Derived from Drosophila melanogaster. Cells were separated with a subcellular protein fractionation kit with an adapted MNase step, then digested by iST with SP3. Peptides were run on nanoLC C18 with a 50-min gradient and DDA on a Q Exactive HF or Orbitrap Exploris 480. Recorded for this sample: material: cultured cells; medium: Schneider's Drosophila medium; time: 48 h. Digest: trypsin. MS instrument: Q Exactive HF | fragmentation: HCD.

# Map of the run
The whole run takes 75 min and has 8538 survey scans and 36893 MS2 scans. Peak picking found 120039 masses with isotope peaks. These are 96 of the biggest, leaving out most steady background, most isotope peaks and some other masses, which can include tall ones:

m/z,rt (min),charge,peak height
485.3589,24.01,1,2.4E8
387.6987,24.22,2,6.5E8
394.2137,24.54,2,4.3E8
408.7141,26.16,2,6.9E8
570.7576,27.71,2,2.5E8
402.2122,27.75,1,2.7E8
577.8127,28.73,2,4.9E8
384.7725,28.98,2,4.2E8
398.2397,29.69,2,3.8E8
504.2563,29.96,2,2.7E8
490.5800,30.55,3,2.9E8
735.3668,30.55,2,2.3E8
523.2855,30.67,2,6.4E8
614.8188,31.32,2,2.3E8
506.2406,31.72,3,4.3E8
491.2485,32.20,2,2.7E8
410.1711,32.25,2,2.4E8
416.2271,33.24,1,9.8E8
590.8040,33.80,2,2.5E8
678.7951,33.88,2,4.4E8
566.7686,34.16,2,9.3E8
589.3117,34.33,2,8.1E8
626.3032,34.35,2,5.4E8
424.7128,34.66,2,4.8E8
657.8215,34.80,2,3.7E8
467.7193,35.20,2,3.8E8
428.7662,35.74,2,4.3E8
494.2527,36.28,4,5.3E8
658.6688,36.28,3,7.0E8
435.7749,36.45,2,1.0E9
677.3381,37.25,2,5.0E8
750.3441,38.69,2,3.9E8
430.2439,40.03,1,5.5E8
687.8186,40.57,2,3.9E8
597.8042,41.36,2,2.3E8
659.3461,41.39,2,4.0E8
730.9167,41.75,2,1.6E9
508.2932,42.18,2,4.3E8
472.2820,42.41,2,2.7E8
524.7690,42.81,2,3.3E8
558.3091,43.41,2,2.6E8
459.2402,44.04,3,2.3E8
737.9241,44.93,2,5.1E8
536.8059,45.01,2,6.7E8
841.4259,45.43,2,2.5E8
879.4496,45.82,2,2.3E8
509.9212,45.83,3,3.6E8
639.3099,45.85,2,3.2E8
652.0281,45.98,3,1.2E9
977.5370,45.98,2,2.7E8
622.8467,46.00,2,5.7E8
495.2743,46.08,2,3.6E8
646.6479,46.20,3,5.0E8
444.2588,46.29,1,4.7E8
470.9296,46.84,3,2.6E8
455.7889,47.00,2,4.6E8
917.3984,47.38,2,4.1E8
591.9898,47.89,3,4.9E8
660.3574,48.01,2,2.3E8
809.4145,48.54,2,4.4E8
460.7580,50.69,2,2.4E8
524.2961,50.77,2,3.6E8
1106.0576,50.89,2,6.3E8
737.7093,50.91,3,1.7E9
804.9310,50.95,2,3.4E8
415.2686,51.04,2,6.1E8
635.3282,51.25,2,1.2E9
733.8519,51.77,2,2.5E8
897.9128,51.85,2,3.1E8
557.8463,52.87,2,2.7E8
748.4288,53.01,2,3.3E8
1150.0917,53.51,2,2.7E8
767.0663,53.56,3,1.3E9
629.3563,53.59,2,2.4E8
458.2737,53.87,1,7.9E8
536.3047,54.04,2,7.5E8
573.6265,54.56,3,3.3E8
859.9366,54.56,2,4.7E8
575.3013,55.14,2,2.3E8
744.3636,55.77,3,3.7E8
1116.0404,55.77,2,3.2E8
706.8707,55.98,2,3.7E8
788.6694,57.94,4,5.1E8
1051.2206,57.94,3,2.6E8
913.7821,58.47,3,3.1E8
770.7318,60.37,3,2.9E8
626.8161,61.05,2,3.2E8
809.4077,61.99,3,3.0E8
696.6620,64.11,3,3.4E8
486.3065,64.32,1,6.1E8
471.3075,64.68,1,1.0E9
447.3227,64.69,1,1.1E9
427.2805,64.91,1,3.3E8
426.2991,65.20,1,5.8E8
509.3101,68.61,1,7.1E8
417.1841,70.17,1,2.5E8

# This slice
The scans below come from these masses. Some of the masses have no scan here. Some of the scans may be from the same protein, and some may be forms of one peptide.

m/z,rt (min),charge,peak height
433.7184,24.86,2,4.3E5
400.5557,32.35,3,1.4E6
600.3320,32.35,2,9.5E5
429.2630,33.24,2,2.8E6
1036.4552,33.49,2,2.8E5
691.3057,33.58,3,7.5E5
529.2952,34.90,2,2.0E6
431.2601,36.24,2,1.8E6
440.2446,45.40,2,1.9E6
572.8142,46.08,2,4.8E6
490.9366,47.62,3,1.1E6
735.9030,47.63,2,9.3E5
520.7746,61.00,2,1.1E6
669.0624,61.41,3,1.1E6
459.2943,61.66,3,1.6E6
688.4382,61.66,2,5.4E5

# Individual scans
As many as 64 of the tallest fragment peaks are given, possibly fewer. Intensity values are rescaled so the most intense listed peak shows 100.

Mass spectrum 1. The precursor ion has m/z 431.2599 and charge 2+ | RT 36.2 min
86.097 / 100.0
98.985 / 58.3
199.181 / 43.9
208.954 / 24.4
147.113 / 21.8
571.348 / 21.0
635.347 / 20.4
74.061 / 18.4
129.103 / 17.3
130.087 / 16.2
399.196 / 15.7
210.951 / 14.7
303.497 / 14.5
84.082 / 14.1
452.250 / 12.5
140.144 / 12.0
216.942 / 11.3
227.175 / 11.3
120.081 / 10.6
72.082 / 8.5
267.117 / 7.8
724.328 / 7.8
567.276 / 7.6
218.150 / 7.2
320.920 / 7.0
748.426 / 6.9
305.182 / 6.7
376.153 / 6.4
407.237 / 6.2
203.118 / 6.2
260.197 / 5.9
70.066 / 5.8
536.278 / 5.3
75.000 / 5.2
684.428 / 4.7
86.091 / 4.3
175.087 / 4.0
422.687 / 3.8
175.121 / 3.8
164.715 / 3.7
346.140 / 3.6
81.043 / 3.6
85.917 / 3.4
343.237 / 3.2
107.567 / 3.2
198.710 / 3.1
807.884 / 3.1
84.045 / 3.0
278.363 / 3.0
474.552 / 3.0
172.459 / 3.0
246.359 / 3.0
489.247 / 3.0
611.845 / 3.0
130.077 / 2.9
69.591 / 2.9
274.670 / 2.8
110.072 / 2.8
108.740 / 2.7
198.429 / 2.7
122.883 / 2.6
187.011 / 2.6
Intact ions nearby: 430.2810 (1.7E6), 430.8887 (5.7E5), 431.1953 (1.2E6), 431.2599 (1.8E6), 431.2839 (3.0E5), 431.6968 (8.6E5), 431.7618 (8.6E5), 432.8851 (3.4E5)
Peak labels: y1 = 147.113, y2 = 260.197, y3 = 407.237, y4 = 536.278, y5 = 635.347, y6 = 748.426, b2 = 227.175, y1-18 = 129.103, y1-17 = 130.087, y3-64 = 343.237, y5-64 = 571.348, y6-64 = 684.428, a2 = 199.181, internal-VEM(+15.99) = 376.153, Imm-V = 72.082, Imm-E-18 = 84.045, Imm-K-17 = 84.082, Imm-L/I = 86.097
Rank 1: IIVEM(+15.99)IK
Assignment confidence: 99%
Alternatives: nothing close
From: LD26789p (Ranbp21, Q9VWE7)

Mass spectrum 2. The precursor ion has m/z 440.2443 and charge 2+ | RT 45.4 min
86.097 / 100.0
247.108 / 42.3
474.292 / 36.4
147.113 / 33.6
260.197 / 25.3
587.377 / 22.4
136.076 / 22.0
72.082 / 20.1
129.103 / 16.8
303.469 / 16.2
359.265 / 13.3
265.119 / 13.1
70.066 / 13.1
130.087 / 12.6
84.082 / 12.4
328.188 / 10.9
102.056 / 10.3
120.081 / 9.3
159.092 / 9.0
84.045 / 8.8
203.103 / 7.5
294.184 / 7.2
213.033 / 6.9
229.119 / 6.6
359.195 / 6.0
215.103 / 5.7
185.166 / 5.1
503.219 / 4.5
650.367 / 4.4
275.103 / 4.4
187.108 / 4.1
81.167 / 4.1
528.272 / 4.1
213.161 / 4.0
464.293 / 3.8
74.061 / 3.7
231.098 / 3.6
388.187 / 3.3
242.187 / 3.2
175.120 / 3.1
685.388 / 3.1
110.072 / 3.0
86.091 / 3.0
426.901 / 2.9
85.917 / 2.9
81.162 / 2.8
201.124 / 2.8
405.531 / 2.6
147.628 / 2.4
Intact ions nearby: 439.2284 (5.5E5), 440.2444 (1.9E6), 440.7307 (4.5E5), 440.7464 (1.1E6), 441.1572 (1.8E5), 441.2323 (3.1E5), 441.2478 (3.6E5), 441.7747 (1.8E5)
Peak labels: y1 = 147.113, y2 = 260.197, y3 = 359.265, y4 = 474.292, y5 = 587.377, y1-18 = 129.103, y1-17 = 130.087, y2-18 = 242.187, b2-18 = 275.103, b3-18 = 388.187, b4-18 = 503.219, a1 = 102.056, a2 = 265.119, internal-VL-28 = 185.166, internal-DV-28 = 187.108, internal-LD-28 = 201.124, internal-VL = 213.161, internal-DV = 215.103, internal-LD = 229.119, internal-LDV = 328.188, Imm-V = 72.082, Imm-E-18 = 84.045, Imm-K-17 = 84.082, Imm-L/I = 86.097, Imm-Y = 136.076
Rank 1: EYLDVLK
Assignment confidence: 99%
Alternatives: nothing close
From: LD26789p (Ranbp21, Q9VWE7)

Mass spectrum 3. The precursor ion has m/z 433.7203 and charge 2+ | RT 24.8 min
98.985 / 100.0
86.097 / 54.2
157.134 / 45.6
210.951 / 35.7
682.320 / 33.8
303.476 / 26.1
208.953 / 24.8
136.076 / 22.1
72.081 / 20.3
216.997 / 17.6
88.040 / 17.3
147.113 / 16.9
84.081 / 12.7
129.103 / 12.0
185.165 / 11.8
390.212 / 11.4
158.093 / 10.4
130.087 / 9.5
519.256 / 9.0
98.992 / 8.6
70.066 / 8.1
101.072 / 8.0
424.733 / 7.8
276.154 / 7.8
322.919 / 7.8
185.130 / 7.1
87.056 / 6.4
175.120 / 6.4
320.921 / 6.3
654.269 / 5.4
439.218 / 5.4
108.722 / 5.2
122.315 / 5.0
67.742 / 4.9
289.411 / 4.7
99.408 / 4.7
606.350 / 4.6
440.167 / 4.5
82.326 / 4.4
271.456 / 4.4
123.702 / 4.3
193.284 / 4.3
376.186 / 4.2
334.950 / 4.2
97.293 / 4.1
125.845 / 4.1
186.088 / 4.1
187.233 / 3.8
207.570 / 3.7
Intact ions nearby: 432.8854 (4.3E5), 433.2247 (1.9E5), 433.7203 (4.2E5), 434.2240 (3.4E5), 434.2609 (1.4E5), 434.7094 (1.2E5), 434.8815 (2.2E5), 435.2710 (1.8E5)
Peak labels: y1 = 175.120, y3 = 390.212, y4 = 519.256, y5 = 682.320, b2 = 185.130, y1-17 = 158.093, a2 = 157.134, Imm-L/I = 86.097, Imm-Q = 101.072, Imm-Y = 136.076
Rank 1: AIYEQSR
Assignment confidence: 95%
Alternatives: nothing close
From: Protein hu-li tai shao (hts, Q02645)

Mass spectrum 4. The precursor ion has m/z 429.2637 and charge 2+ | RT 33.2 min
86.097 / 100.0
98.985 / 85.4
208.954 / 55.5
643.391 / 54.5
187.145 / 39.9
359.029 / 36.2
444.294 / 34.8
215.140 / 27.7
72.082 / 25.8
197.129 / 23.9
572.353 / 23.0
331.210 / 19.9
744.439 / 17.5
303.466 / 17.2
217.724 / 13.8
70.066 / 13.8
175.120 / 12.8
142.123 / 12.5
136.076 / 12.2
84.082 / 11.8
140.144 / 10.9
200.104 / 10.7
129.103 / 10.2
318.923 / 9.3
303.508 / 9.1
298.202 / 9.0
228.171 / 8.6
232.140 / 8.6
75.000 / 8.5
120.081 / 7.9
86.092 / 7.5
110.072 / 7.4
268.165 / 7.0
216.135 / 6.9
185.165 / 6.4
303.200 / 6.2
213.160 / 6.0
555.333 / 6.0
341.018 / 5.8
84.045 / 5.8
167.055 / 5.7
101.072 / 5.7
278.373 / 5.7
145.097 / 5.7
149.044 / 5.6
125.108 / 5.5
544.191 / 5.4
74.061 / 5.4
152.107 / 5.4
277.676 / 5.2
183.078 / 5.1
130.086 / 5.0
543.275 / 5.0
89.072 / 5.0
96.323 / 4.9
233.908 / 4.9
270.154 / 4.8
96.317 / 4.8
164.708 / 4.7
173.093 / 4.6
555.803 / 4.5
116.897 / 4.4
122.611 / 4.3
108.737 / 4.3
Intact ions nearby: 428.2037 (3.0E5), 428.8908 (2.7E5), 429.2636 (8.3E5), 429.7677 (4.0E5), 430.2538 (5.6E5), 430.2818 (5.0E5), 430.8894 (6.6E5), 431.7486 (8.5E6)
Peak labels: y1 = 175.120, y2 = 232.140, y3 = 331.210, y4 = 444.294, y5 = 572.353, y6 = 643.391, y7 = 744.439, b2 = 215.140, y5-17 = 555.333, b2-18 = 197.129, b3-18 = 268.165, a2 = 187.145, internal-TA-28 = 145.097, internal-TA = 173.093, internal-LV-28 = 185.165, internal-AQ = 200.104, internal-LV = 213.160, Imm-V = 72.082, Imm-T = 74.061, Imm-Q-17 = 84.045, Imm-L/I = 86.097, Imm-Q = 101.072
Rank 1: LTAQLVGR
Assignment confidence: 99%
Alternatives: nothing close
From: LD26789p (Ranbp21, Q9VWE7)

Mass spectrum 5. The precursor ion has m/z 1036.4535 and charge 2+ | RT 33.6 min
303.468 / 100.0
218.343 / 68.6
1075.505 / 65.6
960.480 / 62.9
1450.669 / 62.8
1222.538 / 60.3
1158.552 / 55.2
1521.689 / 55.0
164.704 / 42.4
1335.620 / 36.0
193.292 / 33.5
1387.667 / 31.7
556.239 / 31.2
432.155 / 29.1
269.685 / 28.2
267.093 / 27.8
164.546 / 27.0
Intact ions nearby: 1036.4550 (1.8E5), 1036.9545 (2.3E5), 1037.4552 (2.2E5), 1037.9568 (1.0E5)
Peak labels: y9 = 960.480, y10 = 1075.505, y11 = 1222.538, y12 = 1335.620, y14 = 1521.689, b5-18 = 432.155
Rank 1: GSM(+15.99)GTTADIM(+15.99)DSNQNASLAR
Assignment confidence: 90%
Alternatives: nothing close
From: LD26789p (Ranbp21, Q9VWE7)

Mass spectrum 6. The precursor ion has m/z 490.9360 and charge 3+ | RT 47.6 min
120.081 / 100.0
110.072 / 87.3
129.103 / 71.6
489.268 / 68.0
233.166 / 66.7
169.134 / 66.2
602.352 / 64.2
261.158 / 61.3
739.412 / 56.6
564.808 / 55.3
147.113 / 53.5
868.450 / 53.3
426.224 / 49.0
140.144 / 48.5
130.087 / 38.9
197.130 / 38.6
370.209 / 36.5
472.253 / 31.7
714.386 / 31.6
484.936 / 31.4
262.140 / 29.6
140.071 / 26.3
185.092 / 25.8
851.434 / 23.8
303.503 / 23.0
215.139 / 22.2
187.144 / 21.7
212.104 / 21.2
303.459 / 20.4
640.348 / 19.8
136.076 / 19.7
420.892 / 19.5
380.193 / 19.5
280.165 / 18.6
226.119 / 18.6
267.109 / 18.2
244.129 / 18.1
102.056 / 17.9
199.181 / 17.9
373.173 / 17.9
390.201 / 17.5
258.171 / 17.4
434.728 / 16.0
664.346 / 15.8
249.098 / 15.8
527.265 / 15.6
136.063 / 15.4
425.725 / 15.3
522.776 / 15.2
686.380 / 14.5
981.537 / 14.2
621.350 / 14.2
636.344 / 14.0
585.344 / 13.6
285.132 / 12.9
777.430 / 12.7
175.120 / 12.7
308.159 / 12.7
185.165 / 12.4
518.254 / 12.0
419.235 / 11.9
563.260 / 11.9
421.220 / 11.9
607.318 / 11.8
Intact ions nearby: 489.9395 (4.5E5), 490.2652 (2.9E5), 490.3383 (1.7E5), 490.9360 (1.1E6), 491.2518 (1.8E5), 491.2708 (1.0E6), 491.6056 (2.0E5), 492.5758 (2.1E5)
Peak labels: y1 = 147.113, y2 = 262.140, y3 = 390.201, y4 = 489.268, y5 = 602.352, y6 = 739.412, y6(2+) = 370.209, y7 = 868.450, y7(2+) = 434.728, y8 = 981.537, y9(2+) = 564.808, y10(2+) = 621.350, y1-18 = 129.103, y1-17 = 130.087, y2-18 = 244.129, y3-17 = 373.173, y7-18(2+) = 425.725, b2-18 = 212.104, b4-18 = 472.253, b5-18 = 585.344, b6-18 = 714.386, b7-18(2+) = 426.224, parent-18(3+) = 484.936, internal-TL-28 = 187.144, internal-TL-18 = 197.130, internal-TL = 215.139, internal-LF-28 = 233.166, internal-EH-18 = 249.098, internal-LF = 261.158, internal-EH = 267.109, internal-IEH = 380.193, internal-FIEH = 527.265, Imm-E = 102.056, Imm-H = 110.072, Imm-F = 120.081
Rank 1: QTLFIEHIVQDK
Assignment confidence: 99%
Alternatives: nothing close
From: LD26789p (Ranbp21, Q9VWE7)

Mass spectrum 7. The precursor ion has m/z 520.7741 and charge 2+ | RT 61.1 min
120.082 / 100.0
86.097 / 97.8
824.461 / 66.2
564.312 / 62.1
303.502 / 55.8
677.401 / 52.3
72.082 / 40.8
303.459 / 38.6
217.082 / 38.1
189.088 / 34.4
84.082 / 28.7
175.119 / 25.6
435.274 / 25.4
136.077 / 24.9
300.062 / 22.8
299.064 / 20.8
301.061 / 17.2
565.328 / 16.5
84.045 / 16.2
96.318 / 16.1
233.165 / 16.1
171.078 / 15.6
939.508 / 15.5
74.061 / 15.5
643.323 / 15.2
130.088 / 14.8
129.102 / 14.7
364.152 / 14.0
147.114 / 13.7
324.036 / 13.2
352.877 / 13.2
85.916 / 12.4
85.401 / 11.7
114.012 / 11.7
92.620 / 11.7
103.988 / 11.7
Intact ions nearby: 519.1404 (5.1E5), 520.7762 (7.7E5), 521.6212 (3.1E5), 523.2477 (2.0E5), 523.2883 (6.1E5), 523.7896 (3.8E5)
Peak labels: y1 = 175.119, y3 = 435.274, y4 = 564.312, y5 = 677.401, y6 = 824.461, y7 = 939.508, b2 = 217.082, b3 = 364.152, a1 = 74.061, a2 = 189.088, Imm-E-18 = 84.045, Imm-L/I = 86.097, Imm-F = 120.082
Rank 1: TDFLEIFR
Assignment confidence: 99%
Alternatives: nothing close
From: LD26789p (Ranbp21, Q9VWE7)

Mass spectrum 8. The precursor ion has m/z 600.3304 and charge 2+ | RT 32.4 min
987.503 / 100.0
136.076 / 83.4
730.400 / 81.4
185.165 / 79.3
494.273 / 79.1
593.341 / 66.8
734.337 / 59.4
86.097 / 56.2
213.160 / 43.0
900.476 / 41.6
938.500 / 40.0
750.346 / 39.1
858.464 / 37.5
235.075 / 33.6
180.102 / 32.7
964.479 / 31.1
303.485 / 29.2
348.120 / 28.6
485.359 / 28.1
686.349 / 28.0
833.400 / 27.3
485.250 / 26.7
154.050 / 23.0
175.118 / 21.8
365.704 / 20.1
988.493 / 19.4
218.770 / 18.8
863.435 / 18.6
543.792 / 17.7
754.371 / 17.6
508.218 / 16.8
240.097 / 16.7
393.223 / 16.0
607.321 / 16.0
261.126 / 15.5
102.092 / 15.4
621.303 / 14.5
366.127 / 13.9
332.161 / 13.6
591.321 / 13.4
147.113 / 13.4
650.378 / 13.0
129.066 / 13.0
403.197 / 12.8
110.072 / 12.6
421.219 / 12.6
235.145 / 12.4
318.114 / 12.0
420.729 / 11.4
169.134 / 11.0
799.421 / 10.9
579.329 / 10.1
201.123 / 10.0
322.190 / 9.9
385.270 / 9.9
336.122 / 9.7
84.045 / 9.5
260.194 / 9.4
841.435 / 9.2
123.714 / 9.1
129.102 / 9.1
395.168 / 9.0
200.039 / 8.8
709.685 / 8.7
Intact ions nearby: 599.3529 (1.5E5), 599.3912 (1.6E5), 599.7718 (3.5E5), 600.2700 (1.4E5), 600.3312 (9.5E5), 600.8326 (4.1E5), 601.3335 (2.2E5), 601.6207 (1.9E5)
Peak labels: y1 = 175.118, y2 = 322.190, y3 = 393.223, y4 = 494.273, y5 = 593.341, y6 = 730.400, y6(2+) = 365.704, y7 = 858.464, y8 = 987.503, y9(2+) = 543.792, b2 = 213.160, b5 = 607.321, y7-17 = 841.435, y7-18(2+) = 420.729, y7-17(2+) = 421.219, y8-18(2+) = 485.250, a2 = 185.165, a5 = 579.329, parent-18(2+) = 591.321, internal-VT = 201.123, internal-EQH = 395.168, Imm-E-18 = 84.045, Imm-L/I = 86.097, Imm-H = 110.072
Rank 1: LVEQHVTAFR
Assignment confidence: 99%
Alternatives: nothing close
From: LD26789p (Ranbp21, Q9VWE7)

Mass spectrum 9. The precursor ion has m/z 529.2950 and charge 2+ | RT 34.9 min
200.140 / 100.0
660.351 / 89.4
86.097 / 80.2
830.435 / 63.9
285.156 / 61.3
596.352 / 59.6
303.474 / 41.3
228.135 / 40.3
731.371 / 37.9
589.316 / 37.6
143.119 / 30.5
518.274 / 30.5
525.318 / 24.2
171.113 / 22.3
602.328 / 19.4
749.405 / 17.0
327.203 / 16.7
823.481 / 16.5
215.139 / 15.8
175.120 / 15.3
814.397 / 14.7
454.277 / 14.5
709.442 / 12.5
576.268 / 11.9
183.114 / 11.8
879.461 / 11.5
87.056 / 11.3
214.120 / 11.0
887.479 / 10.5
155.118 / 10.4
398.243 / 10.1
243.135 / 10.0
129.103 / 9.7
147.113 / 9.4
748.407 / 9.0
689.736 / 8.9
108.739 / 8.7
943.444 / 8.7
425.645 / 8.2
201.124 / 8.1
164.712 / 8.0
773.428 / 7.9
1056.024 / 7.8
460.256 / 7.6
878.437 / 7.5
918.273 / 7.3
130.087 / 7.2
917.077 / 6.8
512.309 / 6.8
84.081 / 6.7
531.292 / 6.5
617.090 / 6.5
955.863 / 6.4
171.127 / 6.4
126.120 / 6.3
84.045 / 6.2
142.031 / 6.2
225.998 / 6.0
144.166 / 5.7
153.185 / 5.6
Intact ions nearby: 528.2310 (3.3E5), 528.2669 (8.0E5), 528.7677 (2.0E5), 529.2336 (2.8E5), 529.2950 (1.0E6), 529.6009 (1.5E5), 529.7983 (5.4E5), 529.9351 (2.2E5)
Peak labels: y1 = 175.120, y4 = 518.274, y5 = 589.316, y6 = 660.351, y7 = 773.428, y8 = 887.479, b2 = 171.113, b3 = 285.156, b4 = 398.243, y4-64 = 454.277, y5-64 = 525.318, y6-64 = 596.352, y7-64 = 709.442, y8-64 = 823.481, a2 = 143.119, internal-VNI = 327.203, Imm-L/I = 86.097, Imm-N = 87.056
Rank 1: AVNIAAPVM(+15.99)R
Assignment confidence: 99%
Alternatives: nothing close
From: LD26789p (Ranbp21, Q9VWE7)

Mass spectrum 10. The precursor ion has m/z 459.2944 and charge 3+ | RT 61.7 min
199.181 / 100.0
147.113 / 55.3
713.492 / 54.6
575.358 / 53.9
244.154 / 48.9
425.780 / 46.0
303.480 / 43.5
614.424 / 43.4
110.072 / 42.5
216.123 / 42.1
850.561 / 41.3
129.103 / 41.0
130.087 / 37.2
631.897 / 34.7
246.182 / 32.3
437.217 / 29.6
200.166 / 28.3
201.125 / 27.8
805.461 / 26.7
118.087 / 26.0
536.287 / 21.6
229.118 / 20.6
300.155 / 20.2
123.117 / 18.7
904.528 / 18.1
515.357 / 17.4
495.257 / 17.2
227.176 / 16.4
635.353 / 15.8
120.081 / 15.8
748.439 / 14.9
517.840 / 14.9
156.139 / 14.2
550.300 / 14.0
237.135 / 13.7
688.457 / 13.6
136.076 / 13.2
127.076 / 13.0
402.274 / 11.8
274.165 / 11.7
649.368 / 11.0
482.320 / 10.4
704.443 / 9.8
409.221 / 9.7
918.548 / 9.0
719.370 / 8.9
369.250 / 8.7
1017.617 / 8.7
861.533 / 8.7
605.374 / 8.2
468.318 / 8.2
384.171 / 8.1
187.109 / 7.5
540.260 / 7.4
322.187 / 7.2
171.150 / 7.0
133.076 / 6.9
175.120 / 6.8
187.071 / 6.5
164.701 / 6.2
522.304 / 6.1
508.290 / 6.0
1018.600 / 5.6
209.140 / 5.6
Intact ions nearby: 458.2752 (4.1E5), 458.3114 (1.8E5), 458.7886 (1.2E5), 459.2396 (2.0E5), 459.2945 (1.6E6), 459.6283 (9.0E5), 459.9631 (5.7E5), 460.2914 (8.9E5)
Peak labels: y1 = 147.113, y2 = 246.182, y4 = 402.274, y5 = 515.357, y6 = 614.424, y7 = 713.492, y8 = 850.561, y8(2+) = 425.780, y9(2+) = 482.320, y10(2+) = 517.840, y11(2+) = 575.358, y12(2+) = 631.897, b2 = 227.176, y1-18 = 129.103, y1-17 = 130.087, a2 = 199.181, internal-DA = 187.071, internal-LD-28 = 201.125, internal-HV-28 = 209.140, internal-LD = 229.118, internal-HV = 237.135, internal-LDA = 300.155, internal-ALH = 322.187, internal-VVLG = 369.250, internal-DALH = 437.217, Imm-H = 110.072
Rank 1: LLDALHVVLGVVK
Assignment confidence: 99%
Alternatives: nothing close
From: LD26789p (Ranbp21, Q9VWE7)

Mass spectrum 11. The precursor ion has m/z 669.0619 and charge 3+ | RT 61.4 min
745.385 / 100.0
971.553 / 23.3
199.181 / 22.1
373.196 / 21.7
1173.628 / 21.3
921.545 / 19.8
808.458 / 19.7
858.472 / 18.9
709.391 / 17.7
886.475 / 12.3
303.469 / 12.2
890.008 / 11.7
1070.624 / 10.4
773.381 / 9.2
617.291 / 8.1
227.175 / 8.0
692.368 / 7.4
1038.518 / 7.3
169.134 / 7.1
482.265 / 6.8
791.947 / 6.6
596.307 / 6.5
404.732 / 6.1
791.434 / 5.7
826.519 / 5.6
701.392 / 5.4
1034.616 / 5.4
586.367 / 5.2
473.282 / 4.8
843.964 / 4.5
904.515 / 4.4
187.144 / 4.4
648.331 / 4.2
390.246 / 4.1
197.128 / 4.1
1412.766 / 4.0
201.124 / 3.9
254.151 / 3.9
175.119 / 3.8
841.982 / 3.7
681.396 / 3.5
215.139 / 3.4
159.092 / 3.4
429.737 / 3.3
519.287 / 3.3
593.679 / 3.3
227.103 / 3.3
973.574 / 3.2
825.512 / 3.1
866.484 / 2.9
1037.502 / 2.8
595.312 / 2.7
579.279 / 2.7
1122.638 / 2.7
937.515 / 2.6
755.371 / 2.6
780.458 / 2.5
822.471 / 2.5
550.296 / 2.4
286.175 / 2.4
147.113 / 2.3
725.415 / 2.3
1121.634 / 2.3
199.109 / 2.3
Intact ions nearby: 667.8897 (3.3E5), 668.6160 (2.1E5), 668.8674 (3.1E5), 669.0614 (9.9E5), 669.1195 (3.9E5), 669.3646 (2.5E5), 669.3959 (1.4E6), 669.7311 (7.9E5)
Peak labels: y1 = 147.113, y3 = 390.246, y4 = 519.287, y5 = 648.331, y6 = 745.385, y6(2+) = 373.196, y7 = 858.472, y7(2+) = 429.737, y8 = 971.553, y9 = 1070.624, y12 = 1412.766, y14(2+) = 791.947, y16(2+) = 890.008, b2 = 227.175, b8 = 822.471, b10 = 1034.616, a2 = 199.181, internal-PV-28 = 169.134, internal-PV = 197.128, internal-PE-28 = 199.109, internal-PE = 227.103, internal-PVG = 254.151, internal-PVGLD = 482.265, internal-PVGLDN = 596.307
Rank 1: LLPVGLDNLVLIPEESRK
Assignment confidence: 99%
Alternatives: nothing close
From: Protein hu-li tai shao (hts, Q02645)

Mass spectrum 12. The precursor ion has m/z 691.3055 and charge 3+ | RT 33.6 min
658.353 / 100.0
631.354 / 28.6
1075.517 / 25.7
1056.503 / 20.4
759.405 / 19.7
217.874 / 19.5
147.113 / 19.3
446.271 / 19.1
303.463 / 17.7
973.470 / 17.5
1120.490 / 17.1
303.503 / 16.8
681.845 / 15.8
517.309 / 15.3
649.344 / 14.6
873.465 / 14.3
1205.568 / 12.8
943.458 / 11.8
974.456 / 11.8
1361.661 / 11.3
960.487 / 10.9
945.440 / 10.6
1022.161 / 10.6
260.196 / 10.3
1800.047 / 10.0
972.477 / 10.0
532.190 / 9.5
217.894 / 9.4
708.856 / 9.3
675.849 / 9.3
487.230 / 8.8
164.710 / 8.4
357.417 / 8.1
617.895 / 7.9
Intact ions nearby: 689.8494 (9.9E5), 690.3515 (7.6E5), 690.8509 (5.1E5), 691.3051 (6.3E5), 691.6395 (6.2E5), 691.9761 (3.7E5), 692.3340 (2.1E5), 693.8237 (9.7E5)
Peak labels: y4 = 446.271, y5 = 517.309, y6 = 631.354, y7 = 759.405, y8 = 873.465, y9 = 960.487, y10 = 1075.517, y9-17 = 943.458
Rank 1: GSM(+15.99)GTTADIM(+15.99)DSNQNASLAR
Assignment confidence: 90%
Alternatives: nothing close
From: LD26789p (Ranbp21, Q9VWE7)

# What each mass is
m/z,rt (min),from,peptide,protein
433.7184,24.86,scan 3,AIYEQSR,hts
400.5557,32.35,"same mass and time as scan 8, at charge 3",LVEQHVTAFR,Ranbp21
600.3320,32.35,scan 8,LVEQHVTAFR,Ranbp21
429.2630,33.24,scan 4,LTAQLVGR,Ranbp21
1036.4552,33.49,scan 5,GSM(+15.99)GTTADIM(+15.99)DSNQNASLAR,Ranbp21
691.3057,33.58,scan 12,GSM(+15.99)GTTADIM(+15.99)DSNQNASLAR,Ranbp21
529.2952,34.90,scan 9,AVNIAAPVM(+15.99)R,Ranbp21
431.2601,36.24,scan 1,IIVEM(+15.99)IK,Ranbp21
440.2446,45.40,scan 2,EYLDVLK,Ranbp21
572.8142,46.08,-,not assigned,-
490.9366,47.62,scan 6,QTLFIEHIVQDK,Ranbp21
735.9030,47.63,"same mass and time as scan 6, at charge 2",QTLFIEHIVQDK,Ranbp21
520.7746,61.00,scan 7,TDFLEIFR,Ranbp21
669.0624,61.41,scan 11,LLPVGLDNLVLIPEESRK,hts
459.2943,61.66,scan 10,LLDALHVVLGVVK,Ranbp21
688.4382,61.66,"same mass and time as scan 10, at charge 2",LLDALHVVLGVVK,Ranbp21

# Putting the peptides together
- Scans 1, 2, 4, 5, 6, 7, 8, 9, 10 and 12: 9 peptides of LD26789p (Ranbp21, Q9VWE7). These scans cover residues 122-128, 200-209, 451-458, 684-695, 738-750, 984-990, 1077-1086, 1184-1191 and 1216-1235 of its 1241 residues.
- Scans 3 and 11: 2 peptides of Protein hu-li tai shao (hts, Q02645). These scans cover residues 304-328 of its 1156 residues.